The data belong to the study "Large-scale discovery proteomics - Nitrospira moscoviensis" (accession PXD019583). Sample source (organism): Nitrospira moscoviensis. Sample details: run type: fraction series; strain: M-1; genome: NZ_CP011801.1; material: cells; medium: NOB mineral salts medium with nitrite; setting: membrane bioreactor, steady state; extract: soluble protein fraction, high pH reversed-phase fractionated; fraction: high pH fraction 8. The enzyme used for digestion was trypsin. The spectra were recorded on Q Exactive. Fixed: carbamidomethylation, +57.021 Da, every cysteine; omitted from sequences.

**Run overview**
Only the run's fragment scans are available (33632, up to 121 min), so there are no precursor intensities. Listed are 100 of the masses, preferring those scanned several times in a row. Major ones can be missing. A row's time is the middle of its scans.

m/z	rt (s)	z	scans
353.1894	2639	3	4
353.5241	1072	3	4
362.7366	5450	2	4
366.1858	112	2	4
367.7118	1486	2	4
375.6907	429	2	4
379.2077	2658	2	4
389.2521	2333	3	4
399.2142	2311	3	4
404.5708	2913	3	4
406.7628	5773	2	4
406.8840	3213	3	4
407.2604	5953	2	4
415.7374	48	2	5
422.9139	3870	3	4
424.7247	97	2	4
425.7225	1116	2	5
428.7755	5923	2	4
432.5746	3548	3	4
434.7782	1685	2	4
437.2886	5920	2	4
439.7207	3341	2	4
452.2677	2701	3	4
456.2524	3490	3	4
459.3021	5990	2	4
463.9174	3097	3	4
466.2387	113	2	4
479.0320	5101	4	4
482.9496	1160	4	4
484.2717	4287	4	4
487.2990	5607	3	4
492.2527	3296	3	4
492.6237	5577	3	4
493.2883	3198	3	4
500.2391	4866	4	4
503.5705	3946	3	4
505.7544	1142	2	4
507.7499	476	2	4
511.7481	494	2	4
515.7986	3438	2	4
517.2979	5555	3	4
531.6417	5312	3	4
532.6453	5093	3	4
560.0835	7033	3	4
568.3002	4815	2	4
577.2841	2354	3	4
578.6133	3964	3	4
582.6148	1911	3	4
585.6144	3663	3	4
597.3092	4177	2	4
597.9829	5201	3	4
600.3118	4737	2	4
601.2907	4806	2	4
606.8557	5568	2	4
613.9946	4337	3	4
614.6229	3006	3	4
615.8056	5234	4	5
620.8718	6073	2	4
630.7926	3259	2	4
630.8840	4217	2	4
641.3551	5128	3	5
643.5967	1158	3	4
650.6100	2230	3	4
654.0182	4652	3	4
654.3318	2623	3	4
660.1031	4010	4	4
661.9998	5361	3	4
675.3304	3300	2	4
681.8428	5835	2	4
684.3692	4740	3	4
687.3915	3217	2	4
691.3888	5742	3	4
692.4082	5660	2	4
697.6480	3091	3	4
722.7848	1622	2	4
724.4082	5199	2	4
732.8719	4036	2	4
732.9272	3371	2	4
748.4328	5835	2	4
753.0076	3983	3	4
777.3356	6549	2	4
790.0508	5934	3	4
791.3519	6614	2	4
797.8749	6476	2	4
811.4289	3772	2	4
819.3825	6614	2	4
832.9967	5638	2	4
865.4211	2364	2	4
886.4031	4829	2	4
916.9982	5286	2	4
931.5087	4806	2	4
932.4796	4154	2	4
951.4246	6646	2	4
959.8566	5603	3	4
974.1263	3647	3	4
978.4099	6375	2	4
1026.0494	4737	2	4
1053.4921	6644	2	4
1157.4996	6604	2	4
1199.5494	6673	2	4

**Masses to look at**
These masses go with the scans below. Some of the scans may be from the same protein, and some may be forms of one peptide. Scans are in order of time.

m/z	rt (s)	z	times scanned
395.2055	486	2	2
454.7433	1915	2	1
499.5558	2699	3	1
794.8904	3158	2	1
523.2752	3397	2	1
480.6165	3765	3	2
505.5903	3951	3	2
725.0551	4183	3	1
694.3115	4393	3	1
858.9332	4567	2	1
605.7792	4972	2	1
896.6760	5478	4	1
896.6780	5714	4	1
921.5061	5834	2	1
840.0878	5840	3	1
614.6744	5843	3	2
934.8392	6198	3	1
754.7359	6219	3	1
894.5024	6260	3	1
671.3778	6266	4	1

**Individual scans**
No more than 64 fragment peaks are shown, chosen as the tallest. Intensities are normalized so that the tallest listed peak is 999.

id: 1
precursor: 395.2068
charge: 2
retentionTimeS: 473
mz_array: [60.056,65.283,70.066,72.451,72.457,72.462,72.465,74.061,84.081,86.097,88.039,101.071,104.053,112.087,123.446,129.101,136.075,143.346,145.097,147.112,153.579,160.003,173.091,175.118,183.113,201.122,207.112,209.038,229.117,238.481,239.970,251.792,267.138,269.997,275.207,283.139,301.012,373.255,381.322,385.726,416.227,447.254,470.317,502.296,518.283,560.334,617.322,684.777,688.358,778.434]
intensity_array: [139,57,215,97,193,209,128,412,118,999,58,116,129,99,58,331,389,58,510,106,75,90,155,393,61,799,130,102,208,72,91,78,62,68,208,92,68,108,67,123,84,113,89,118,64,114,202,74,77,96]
Sequences that fit:
1) TADEVVR | 0.99
Protein: Methyltransferase type 11 domain-containing protein (NITMOv2_3521, A0A0K2GG41)
Ions assigned: y1+ at 175.12, y3+ at 373.26, y4+ at 502.30, y5+ at 617.32, y6+ at 688.36, b2+ at 173.09, a1+ at 74.06, a2+ at 145.10, Imm-D at 88.04, Imm-R-NH3 at 112.09

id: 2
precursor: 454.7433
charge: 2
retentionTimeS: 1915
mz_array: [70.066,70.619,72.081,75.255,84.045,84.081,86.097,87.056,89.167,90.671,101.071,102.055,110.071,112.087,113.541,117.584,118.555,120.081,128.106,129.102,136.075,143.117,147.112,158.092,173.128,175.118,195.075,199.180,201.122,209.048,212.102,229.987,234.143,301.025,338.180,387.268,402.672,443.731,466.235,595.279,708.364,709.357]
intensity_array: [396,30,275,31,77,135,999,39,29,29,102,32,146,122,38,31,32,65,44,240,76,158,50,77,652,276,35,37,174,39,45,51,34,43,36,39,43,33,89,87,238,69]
Sequences that fit:
1) SIIEQYR | 0.99
Protein: Alpha,alpha-trehalose-phosphate synthase (UDP-forming) (NITMOv2_2494, A0A0K2GE99)
Ions assigned: y1+ at 175.12, y2+ at 338.18, y3+ at 466.24, y4+ at 595.28, y5+ at 708.36, b2+ at 201.12, y1-NH3+ at 158.09, a2+ at 173.13, Imm-E-H2O at 84.05, Imm-L/I at 86.10, Imm-Q at 101.07, Imm-E at 102.06, Imm-R-NH3 at 112.09, Imm-Y at 136.08

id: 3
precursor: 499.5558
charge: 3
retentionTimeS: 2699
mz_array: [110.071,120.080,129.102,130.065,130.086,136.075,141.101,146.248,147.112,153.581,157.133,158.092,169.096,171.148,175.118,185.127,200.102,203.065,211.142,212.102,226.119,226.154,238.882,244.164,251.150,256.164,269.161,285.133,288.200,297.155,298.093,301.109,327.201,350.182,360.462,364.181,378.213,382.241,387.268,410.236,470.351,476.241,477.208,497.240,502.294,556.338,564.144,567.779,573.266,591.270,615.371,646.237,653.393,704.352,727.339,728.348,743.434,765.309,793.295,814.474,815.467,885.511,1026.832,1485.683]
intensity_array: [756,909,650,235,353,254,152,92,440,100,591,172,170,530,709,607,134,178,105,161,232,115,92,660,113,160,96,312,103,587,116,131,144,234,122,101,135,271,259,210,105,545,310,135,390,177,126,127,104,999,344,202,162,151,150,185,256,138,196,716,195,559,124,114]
Sequences that fit:
1) FHCSNFIDSVDR | 0.99
Protein: Alpha,alpha-trehalose-phosphate synthase (UDP-forming) (NITMOv2_2494, A0A0K2GE99)
Ions assigned: y1+ at 175.12, y4+ at 476.24, y5+ at 591.27, y6+ at 704.35, b2+ at 285.13, b5+ at 646.24, b6+ at 793.30, y1-NH3+ at 158.09, y5-H2O+ at 573.27, a6+ at 765.31, Imm-H at 110.07, Imm-F at 120.08

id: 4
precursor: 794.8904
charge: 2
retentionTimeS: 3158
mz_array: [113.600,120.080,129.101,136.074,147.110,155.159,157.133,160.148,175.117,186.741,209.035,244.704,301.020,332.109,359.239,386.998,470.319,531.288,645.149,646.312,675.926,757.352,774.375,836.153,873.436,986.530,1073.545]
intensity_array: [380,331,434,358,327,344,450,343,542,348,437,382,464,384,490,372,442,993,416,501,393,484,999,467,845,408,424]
Sequences that fit:
1) IASEDSLVQDGDAIR | 0.99
Protein: MoaD/ThiS family protein (NITMOv2_4344, A0A0K2GIE7)
Ions assigned: y1+ at 175.12, y3+ at 359.24, y5+ at 531.29, y6+ at 646.31, y7+ at 774.38, y8+ at 873.44, y9+ at 986.53, y10+ at 1073.55, y7-NH3+ at 757.35, a2+ at 157.13, internal-SED at 332.11

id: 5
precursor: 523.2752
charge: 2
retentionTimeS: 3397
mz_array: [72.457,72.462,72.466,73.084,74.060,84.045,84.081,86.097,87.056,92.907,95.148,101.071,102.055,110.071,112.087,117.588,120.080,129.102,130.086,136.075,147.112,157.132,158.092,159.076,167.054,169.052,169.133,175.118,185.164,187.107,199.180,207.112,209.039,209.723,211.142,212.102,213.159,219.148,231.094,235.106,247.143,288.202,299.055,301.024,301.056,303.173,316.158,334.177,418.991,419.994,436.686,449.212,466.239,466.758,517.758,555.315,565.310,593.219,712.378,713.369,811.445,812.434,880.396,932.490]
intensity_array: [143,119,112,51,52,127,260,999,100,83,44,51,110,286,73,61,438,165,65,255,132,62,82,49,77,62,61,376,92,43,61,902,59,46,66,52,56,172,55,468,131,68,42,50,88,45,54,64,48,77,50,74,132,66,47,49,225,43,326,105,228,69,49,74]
Sequences that fit:
1) SFVFVYQR | 0.99
Protein: Molybdopterin molybdenumtransferase (moeA, A0A0K2GGH8)
Ions assigned: y1+ at 175.12, y2+ at 303.17, y3+ at 466.24, y4+ at 565.31, y5+ at 712.38, y6+ at 811.45, b2+ at 235.11, b3+ at 334.18, y1-NH3+ at 158.09, y3-NH3+ at 449.21, a2+ at 207.11, internal-FV-CO at 219.15, internal-FV at 247.14, Imm-Q-NH3 at 84.05, Imm-Q at 101.07, Imm-R-NH3 at 112.09, Imm-F at 120.08, Imm-Y at 136.08

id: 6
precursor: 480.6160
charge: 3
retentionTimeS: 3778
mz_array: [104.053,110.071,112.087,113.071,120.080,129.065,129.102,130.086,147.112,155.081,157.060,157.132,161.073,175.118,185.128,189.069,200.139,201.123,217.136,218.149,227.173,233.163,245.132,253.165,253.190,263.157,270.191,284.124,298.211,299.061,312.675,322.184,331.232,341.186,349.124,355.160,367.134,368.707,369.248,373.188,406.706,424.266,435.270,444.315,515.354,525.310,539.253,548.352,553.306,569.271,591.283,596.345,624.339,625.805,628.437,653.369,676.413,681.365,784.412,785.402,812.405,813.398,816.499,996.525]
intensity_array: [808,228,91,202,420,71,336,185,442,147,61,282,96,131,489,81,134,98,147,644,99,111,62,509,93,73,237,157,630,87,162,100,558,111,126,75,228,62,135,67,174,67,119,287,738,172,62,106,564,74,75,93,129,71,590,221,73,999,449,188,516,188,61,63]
Sequences that fit:
1) IRPGEAGMLAILAK | 0.99
Protein: Molybdopterin molybdenumtransferase (moeA, A0A0K2GGH8)
Ions assigned: y1+ at 147.11, y2+ at 218.15, y3+ at 331.23, y4+ at 444.32, y5+ at 515.35, y6+ at 628.44, y8+ at 816.50, b2+ at 270.19, b4+ at 424.27, b5+ at 553.31, b6+ at 624.34, b6++ at 312.68, b7+ at 681.37, b7++ at 341.19, b8+ at 812.41, b8++ at 406.71, b10+ at 996.53, y1-H2O+ at 129.10, y1-NH3+ at 130.09, y2-H2O+ at 200.14, y2-NH3+ at 201.12, b2-NH3+ at 253.17, b3-H2O++ at 175.12, a5+ at 525.31, a6+ at 596.35, a7+ at 653.37, a8+ at 784.41, internal-AG at 129.07, internal-PG at 155.08, internal-LA-CO at 157.13, internal-GM-CO at 161.07, internal-LA at 185.13, internal-GM at 189.07, internal-ML-CO at 217.14, internal-IL at 227.17, internal-ML at 245.13, internal-PGE at 284.12, internal-LAI at 298.21, internal-PGEA at 355.16, internal-AILA at 369.25, internal-AGML at 373.19, Imm-M at 104.05, Imm-R-NH3 at 112.09

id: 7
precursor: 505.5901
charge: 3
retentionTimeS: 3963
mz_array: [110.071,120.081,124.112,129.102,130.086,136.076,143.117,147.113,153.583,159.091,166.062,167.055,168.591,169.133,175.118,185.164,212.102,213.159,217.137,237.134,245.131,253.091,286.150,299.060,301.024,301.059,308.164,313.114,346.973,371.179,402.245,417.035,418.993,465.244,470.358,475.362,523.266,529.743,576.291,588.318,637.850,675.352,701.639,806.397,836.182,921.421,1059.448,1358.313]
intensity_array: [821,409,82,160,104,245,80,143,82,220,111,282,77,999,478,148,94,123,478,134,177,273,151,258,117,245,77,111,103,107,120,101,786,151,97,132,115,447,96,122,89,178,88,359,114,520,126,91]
Sequences that fit:
1) LMLVHDMSWVQR | 0.99
Protein: Alpha,alpha-trehalose-phosphate synthase (UDP-forming) (NITMOv2_2494, A0A0K2GE99)
Ions assigned: y1+ at 175.12, y3+ at 402.25, y4+ at 588.32, y5+ at 675.35, y6+ at 806.40, y7+ at 921.42, y8++ at 529.74, b2+ at 245.13, y2-NH3+ at 286.15, a2+ at 217.14, internal-LVHD at 465.24, Imm-H at 110.07, Imm-W at 159.09

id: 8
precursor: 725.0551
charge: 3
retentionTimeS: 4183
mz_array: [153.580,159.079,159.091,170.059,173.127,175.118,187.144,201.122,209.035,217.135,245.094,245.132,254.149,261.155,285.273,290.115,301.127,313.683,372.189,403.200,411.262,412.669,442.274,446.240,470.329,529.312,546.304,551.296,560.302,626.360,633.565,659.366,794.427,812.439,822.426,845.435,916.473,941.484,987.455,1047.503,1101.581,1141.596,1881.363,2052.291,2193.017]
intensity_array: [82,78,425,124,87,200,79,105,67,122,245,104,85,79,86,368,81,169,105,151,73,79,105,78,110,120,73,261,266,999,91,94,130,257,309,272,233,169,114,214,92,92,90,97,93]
Sequences that fit:
1) LTAVHHYPISIEWPSGPLR | 0.99
Protein: Alpha,alpha-trehalose-phosphate synthase (UDP-forming) (NITMOv2_2494, A0A0K2GE99)
Ions assigned: y1+ at 175.12, y4+ at 442.27, y5+ at 529.31, y6+ at 626.36, y6++ at 313.68, y7+ at 812.44, y8+ at 941.48, y10+ at 1141.60, b6+ at 659.37, b7+ at 822.43, b10++ at 560.30, y7-H2O+ at 794.43, b10-H2O+ at 1101.58, b10-H2O++ at 551.30, a2+ at 187.14, internal-IS-CO at 173.13, internal-IS at 201.12, internal-HY at 301.13, internal-PISI at 411.26, Imm-W at 159.09

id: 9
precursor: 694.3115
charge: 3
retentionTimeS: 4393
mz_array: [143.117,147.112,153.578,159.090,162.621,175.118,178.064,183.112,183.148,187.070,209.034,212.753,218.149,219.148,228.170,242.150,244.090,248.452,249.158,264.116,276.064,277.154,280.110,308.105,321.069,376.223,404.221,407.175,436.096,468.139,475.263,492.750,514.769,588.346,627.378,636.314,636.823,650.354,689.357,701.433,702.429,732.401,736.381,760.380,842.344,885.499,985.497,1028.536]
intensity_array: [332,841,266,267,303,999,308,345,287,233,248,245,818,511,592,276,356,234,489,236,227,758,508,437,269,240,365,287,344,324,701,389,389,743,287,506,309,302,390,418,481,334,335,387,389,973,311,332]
Sequences that fit:
1) GADCCFVSSLHDGMNLVAK | 0.90
Protein: Alpha,alpha-trehalose-phosphate synthase (UDP-forming) (NITMOv2_2494, A0A0K2GE99)
Ions assigned: y1+ at 147.11, y2+ at 218.15, y7+ at 732.40, y9++ at 492.75, y12++ at 636.31, b3+ at 244.09

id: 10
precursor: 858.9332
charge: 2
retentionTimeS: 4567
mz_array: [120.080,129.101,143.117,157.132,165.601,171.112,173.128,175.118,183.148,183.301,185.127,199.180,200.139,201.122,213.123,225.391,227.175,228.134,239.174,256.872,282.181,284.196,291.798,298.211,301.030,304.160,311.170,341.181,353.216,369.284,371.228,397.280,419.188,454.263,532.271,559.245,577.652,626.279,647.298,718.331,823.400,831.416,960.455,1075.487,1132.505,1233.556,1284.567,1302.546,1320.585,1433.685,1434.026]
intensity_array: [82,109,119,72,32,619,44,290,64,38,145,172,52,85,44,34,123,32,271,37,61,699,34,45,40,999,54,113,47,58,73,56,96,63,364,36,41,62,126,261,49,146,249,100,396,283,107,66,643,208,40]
Sequences that fit:
1) VAILSTGDELADLDER | 0.99
Protein: Molybdopterin molybdenumtransferase (moeA, A0A0K2GGH8)
Ions assigned: y1+ at 175.12, y2+ at 304.16, y3+ at 419.19, y4+ at 532.27, y5+ at 647.30, y6+ at 718.33, y7+ at 831.42, y8+ at 960.46, y9+ at 1075.49, y10+ at 1132.51, y11+ at 1233.56, y12+ at 1320.59, b2+ at 171.11, b3+ at 284.20, b4+ at 397.28, a2+ at 143.12, a4+ at 369.28, internal-AI-CO at 157.13, internal-LS-CO at 173.13, internal-AI at 185.13, internal-IL-CO at 199.18, internal-LS at 201.12, internal-IL at 227.18, internal-AIL at 298.21

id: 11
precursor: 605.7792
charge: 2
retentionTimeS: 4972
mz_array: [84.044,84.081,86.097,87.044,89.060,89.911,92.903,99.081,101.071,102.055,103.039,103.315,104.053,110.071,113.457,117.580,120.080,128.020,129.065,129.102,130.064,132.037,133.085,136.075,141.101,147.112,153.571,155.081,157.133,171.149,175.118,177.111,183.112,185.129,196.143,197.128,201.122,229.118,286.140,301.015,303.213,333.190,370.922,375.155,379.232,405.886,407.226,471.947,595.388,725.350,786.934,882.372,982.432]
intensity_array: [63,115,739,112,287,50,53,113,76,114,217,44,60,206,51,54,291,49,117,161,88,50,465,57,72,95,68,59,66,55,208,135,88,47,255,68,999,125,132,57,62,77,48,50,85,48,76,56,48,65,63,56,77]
Sequences that fit:
1) DLGAEMNFWK | 0.99
Protein: Molybdopterin molybdenumtransferase (moeA, A0A0K2GGH8)
Ions assigned: y1+ at 147.11, y2+ at 333.19, y5+ at 725.35, y8+ at 982.43, b2+ at 229.12, b3+ at 286.14, y1-H2O+ at 129.10, a2+ at 201.12, Imm-E-H2O at 84.04, Imm-K-NH3 at 84.08, Imm-L/I at 86.10, Imm-E at 102.06, Imm-M at 104.05, Imm-F at 120.08

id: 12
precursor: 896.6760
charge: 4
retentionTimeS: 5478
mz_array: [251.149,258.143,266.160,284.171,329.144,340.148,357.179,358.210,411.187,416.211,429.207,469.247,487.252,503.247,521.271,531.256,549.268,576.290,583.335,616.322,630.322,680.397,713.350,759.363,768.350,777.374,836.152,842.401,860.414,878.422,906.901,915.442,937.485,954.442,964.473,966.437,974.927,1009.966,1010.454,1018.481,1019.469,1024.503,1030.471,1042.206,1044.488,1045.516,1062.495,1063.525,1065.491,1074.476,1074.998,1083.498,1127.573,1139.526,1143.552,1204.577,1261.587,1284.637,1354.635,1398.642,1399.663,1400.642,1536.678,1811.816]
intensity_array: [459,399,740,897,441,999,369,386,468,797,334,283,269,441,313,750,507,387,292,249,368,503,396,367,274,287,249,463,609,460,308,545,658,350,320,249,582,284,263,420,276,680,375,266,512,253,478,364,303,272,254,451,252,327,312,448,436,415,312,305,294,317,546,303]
Sequences that fit:
1) VGTAGYVETPSPFLEQGLAMHDMQSPEQWIHK | 0.90
Protein: Methyltransferase type 11 domain-containing protein (NITMOv2_3521, A0A0K2GG41)
Ions assigned: y2+ at 284.17, y4+ at 583.34, y7+ at 937.49, y7++ at 469.25, y8+ at 1024.50, y11+ at 1398.64, y12++ at 768.35, y16++ at 954.44, y17++ at 1018.48, y19++ at 1139.53, y21++ at 1261.59, b3+ at 258.14, b6+ at 549.27, b8+ at 777.37, b9+ at 878.42, b11+ at 1062.50, y2-H2O+ at 266.16, y17-NH3++ at 1009.97, y18-NH3++ at 1074.48, y20-NH3++ at 1204.58, b6-H2O+ at 531.26, b7-H2O+ at 630.32, b8-H2O+ at 759.36, b9-H2O+ at 860.41, b11-H2O+ at 1044.49, a6+ at 521.27, internal-IH at 251.15, internal-PFL at 358.21, internal-PFLE at 487.25

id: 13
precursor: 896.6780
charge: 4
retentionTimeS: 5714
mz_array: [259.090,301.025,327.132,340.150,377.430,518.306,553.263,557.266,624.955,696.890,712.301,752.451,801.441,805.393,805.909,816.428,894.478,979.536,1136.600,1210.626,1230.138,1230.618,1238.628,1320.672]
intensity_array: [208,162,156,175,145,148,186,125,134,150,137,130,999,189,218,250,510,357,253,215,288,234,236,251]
Sequences that fit:
1) AEEETGYYYGFANEGLWPLCHLAHVRPVFR via the M+2 peak | 0.55
Protein: Alpha,alpha-trehalose-phosphate synthase (UDP-forming) (NITMOv2_2494, A0A0K2GE99), if the peptide is right
Ions assigned: y4+ at 518.31, y13++ at 801.44, y14++ at 894.48, y16++ at 979.54, y19++ at 1136.60, y21++ at 1238.63, y21-NH3++ at 1230.14, internal-EE at 259.09, internal-YY at 327.13

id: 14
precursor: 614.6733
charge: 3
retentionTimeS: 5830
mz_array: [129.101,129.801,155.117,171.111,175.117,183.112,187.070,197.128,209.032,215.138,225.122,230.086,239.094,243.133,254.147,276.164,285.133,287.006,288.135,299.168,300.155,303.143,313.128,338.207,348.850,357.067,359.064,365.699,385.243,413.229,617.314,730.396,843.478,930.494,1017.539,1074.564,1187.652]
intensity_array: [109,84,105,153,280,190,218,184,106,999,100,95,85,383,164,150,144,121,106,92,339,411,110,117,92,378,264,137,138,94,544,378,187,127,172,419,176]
Sequences that fit:
1) EILEGLLGSSILGFHTR | 0.99
Protein: Alpha,alpha-trehalose-phosphate synthase (UDP-forming) (NITMOv2_2494, A0A0K2GE99)
Ions assigned: y1+ at 175.12, y2+ at 276.16, y3+ at 413.23, y5+ at 617.31, y6+ at 730.40, y6++ at 365.70, y7+ at 843.48, y8+ at 930.49, y9+ at 1017.54, y10+ at 1074.56, y11+ at 1187.65, b2+ at 243.13, y5-H2O++ at 300.16, b2-H2O+ at 225.12, b3-H2O+ at 338.21, a2+ at 215.14, internal-GL at 171.11, internal-EG at 187.07, internal-FH at 285.13

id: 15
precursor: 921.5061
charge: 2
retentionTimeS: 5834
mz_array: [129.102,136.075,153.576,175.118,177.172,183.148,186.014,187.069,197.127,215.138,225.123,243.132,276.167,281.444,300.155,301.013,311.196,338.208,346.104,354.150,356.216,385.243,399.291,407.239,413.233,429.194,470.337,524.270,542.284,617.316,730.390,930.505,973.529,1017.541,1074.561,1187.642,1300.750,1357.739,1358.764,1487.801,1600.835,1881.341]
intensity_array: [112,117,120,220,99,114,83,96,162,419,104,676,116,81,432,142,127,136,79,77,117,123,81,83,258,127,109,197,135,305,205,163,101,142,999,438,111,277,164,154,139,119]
Same neutral mass as scan 14, in a different charge state and at about the same time. Shared peaks include scan 14's y2+, y3+, y5+, y6+, y8+, y9+, y10+ and y11+.
Sequences that fit:
1) EILEGLLGSSILGFHTR | 0.99
Protein: Alpha,alpha-trehalose-phosphate synthase (UDP-forming) (NITMOv2_2494, A0A0K2GE99)
Ions assigned: y1+ at 175.12, y2+ at 276.17, y3+ at 413.23, y5+ at 617.32, y6+ at 730.39, y8+ at 930.51, y9+ at 1017.54, y10+ at 1074.56, y11+ at 1187.64, y12+ at 1300.75, y13+ at 1357.74, b2+ at 243.13, b3+ at 356.22, b5+ at 542.28, b2-H2O+ at 225.12, b3-H2O+ at 338.21, b5-H2O+ at 524.27, a2+ at 215.14, internal-EG at 187.07, internal-LEG at 300.16

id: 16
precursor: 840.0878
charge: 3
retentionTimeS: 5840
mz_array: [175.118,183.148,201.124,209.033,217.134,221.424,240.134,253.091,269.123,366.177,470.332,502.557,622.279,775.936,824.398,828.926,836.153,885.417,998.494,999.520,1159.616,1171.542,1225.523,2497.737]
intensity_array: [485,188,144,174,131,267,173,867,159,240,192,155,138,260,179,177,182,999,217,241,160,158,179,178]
Sequences that fit:
1) DHLANATIITFWHIPWPNSER | 0.90
Protein: Alpha,alpha-trehalose-phosphate synthase (UDP-forming) (NITMOv2_2494, A0A0K2GE99)
Ions assigned: y1+ at 175.12, y7+ at 885.42, y8+ at 998.49, b2+ at 253.09, b3+ at 366.18, b6+ at 622.28

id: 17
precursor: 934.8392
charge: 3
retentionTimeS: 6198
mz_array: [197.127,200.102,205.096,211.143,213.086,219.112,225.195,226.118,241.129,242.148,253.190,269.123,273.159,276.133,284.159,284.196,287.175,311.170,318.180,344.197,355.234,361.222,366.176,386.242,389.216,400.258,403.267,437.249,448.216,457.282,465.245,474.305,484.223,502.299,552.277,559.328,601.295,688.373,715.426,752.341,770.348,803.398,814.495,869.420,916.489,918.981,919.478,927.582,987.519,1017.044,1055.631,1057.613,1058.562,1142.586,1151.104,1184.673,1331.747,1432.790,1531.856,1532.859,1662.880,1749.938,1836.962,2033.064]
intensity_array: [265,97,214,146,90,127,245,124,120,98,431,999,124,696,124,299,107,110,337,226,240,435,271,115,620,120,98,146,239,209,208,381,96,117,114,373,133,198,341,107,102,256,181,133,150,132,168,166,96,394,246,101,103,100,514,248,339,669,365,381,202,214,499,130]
Sequences that fit:
1) LAFGLPGNPVSSMVTFEQLVRPAMLK | 0.99
Protein: Molybdopterin molybdenumtransferase (moeA, A0A0K2GGH8)
Ions assigned: y5+ at 559.33, y6+ at 715.43, y7+ at 814.50, y8+ at 927.58, y9+ at 1055.63, y10+ at 1184.67, y11+ at 1331.75, y12+ at 1432.79, y13+ at 1531.86, y14+ at 1662.88, y15+ at 1749.94, y16+ at 1836.96, y16++ at 918.98, y18+ at 2033.06, y18++ at 1017.04, y21++ at 1151.10, b4+ at 389.22, b5+ at 502.30, y21-NH3++ at 1142.59, a4+ at 361.22, a5+ at 474.31, internal-PGN at 269.12, internal-AFG at 276.13, internal-PVS at 284.16, internal-NPV at 311.17, internal-FGL at 318.18, internal-PGNP at 366.18, internal-PGNPV at 465.25, internal-PGNPVS at 552.28, internal-PVSSMV at 601.30, y16++ iso1 at 919.48, y13+ iso1 at 1532.86

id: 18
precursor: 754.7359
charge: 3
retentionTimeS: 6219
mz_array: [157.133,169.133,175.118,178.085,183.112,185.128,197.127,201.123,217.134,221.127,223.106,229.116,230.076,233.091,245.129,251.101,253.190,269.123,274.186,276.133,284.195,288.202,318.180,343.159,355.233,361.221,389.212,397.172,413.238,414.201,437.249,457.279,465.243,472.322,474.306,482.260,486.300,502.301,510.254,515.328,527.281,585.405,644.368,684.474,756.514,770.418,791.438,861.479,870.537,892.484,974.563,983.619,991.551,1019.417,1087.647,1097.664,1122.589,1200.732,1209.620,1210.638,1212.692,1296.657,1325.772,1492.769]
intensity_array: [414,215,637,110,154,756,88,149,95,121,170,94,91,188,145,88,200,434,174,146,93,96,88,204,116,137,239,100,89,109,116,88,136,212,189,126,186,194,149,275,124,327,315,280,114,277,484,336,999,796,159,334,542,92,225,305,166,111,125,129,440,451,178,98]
Compared with scan 17, this peptide measures about 540.31 Da lighter. Shared peaks include scan 17's b4+ and b5+. Moved by the same mass: scan 17's y6+ to 175.12 (y1+ here), y7+ to 274.19 (y2+ here), y9+ to 515.33 (y4+ here), y10+ to 644.37 (y5+ here), y11+ to 791.44 (y6+ here).
Sequences that fit:
1) LAFGLPGNPVSSMVTFEQLVR | 0.99
Protein: Molybdopterin molybdenumtransferase (moeA, A0A0K2GGH8)
Ions assigned: y1+ at 175.12, y2+ at 274.19, y4+ at 515.33, y5+ at 644.37, y6+ at 791.44, y7+ at 892.48, y8+ at 991.55, y9+ at 1122.59, y10+ at 1209.62, y11+ at 1296.66, y13+ at 1492.77, b2+ at 185.13, b4+ at 389.21, b5+ at 502.30, b8+ at 770.42, a2+ at 157.13, a4+ at 361.22, a5+ at 474.31, internal-PV-CO at 169.13, internal-VT-H2O at 183.11, internal-PV at 197.13, internal-VT at 201.12, internal-PGN at 269.12, internal-AFG at 276.13, internal-FGL at 318.18, internal-PGNPV at 465.24

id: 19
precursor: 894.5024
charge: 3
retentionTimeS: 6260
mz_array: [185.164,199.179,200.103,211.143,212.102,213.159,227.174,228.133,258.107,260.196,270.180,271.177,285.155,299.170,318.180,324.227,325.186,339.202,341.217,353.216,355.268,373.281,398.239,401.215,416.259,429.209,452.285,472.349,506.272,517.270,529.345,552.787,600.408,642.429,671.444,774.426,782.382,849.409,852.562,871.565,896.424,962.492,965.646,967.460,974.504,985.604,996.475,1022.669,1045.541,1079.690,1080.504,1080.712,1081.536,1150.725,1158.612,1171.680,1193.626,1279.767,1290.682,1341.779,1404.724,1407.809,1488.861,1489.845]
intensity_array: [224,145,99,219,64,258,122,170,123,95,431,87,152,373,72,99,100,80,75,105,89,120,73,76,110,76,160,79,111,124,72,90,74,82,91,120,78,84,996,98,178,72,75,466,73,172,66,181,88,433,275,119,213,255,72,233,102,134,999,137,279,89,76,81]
Sequences that fit:
1) IINSNSYGIAAAVQEAGGIPLLLGIAR | 0.99
Protein: Molybdopterin molybdenumtransferase (moeA, A0A0K2GGH8)
Ions assigned: y4+ at 416.26, y5+ at 529.35, y6+ at 642.43, y8+ at 852.56, y9+ at 965.65, y10+ at 1022.67, y11+ at 1079.69, y12+ at 1150.73, y13+ at 1279.77, b2+ at 227.17, b3+ at 341.22, b8+ at 849.41, b9+ at 962.49, a2+ at 199.18, internal-GGI at 228.13, internal-EAG at 258.11, internal-AVQ at 299.17, internal-IPL at 324.23, internal-GGIP at 325.19, internal-INSN at 429.21

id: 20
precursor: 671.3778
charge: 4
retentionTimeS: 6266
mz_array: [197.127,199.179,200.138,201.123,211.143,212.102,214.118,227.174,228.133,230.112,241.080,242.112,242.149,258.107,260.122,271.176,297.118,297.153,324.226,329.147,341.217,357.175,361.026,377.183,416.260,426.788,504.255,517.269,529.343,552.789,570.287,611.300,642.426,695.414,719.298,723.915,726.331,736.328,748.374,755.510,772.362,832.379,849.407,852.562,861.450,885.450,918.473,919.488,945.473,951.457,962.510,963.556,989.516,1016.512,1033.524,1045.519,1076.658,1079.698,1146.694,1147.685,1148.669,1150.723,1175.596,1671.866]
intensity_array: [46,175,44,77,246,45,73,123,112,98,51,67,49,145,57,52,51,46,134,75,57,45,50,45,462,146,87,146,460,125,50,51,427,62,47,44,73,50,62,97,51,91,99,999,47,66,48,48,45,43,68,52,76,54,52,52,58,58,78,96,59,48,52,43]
Sequences that fit:
1) IINSNSYGIAAAVQEAGGIPLLLGIAR via the M+1 peak | 0.99
Protein: Molybdopterin molybdenumtransferase (moeA, A0A0K2GGH8)
Ions assigned: y4+ at 416.26, y5+ at 529.34, y6+ at 642.43, y7+ at 755.51, y8+ at 852.56, y8++ at 426.79, y11+ at 1079.70, y12+ at 1150.72, b2+ at 227.17, b3+ at 341.22, b8+ at 849.41, b10+ at 1033.52, b12+ at 1175.60, y14-H2O++ at 695.41, b8-NH3+ at 832.38, a2+ at 199.18, internal-IN-CO at 200.14, internal-IP at 211.14, internal-AAA at 214.12, internal-IN at 228.13, internal-QE-CO at 230.11, internal-GIA at 242.15, internal-QE at 258.11, internal-IPL at 324.23, internal-QEA at 329.15, internal-VQE at 357.18

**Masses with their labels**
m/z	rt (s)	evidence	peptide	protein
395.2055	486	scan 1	TADEVVR	Methyltransferase type 11 domain-containing protein (A0A0K2GG41)
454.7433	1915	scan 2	SIIEQYR	Alpha,alpha-trehalose-phosphate synthase (UDP-forming) (A0A0K2GE99)
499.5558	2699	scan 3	FHCSNFIDSVDR	Alpha,alpha-trehalose-phosphate synthase (UDP-forming) (A0A0K2GE99)
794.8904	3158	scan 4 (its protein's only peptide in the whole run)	IASEDSLVQDGDAIR	MoaD/ThiS family protein (A0A0K2GIE7) (rests on one peptide)
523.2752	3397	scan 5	SFVFVYQR	moeA
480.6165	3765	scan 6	IRPGEAGMLAILAK	moeA
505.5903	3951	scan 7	LMLVHDMSWVQR	Alpha,alpha-trehalose-phosphate synthase (UDP-forming) (A0A0K2GE99)
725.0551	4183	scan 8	LTAVHHYPISIEWPSGPLR	Alpha,alpha-trehalose-phosphate synthase (UDP-forming) (A0A0K2GE99)
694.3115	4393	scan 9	GADCCFVSSLHDGMNLVAK	Alpha,alpha-trehalose-phosphate synthase (UDP-forming) (A0A0K2GE99)
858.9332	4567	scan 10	VAILSTGDELADLDER	moeA
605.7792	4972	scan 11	DLGAEMNFWK	moeA
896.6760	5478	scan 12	VGTAGYVETPSPFLEQGLAMHDMQSPEQWIHK	Methyltransferase type 11 domain-containing protein (A0A0K2GG41)
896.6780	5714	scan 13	AEEETGYYYGFANEGLWPLCHLAHVRPVFR via the M+2 peak (uncertain)	Alpha,alpha-trehalose-phosphate synthase (UDP-forming) (A0A0K2GE99), if the peptide is right
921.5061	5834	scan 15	EILEGLLGSSILGFHTR	Alpha,alpha-trehalose-phosphate synthase (UDP-forming) (A0A0K2GE99)
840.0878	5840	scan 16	DHLANATIITFWHIPWPNSER	Alpha,alpha-trehalose-phosphate synthase (UDP-forming) (A0A0K2GE99)
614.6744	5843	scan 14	EILEGLLGSSILGFHTR	Alpha,alpha-trehalose-phosphate synthase (UDP-forming) (A0A0K2GE99)
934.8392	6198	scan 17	LAFGLPGNPVSSMVTFEQLVRPAMLK	moeA
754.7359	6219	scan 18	LAFGLPGNPVSSMVTFEQLVR	moeA
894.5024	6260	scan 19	IINSNSYGIAAAVQEAGGIPLLLGIAR	moeA
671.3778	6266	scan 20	IINSNSYGIAAAVQEAGGIPLLLGIAR via the M+1 peak	moeA

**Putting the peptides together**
- Scans 1 and 12: 2 peptides of Methyltransferase type 11 domain-containing protein (NITMOv2_3521, A0A0K2GG41). These scans cover residues 96-127 and 144-150 of its 256 residues.
- Scans 2, 3, 7, 8, 9, 14, 15 and 16: 7 peptides of Alpha,alpha-trehalose-phosphate synthase (UDP-forming) (NITMOv2_2494, A0A0K2GE99). These scans cover residues 141-152, 412-432, 441-469, 488-506, 575-581 and 624-642 of its 749 residues. Scan 13 may belong here too.
- Scans 5, 6, 10, 11, 17, 18, 19 and 20: 7 peptides of Molybdopterin molybdenumtransferase (moeA, A0A0K2GGH8). These scans cover residues 164-185, 188-203, 209-235, 274-283 and 301-326 of its 432 residues.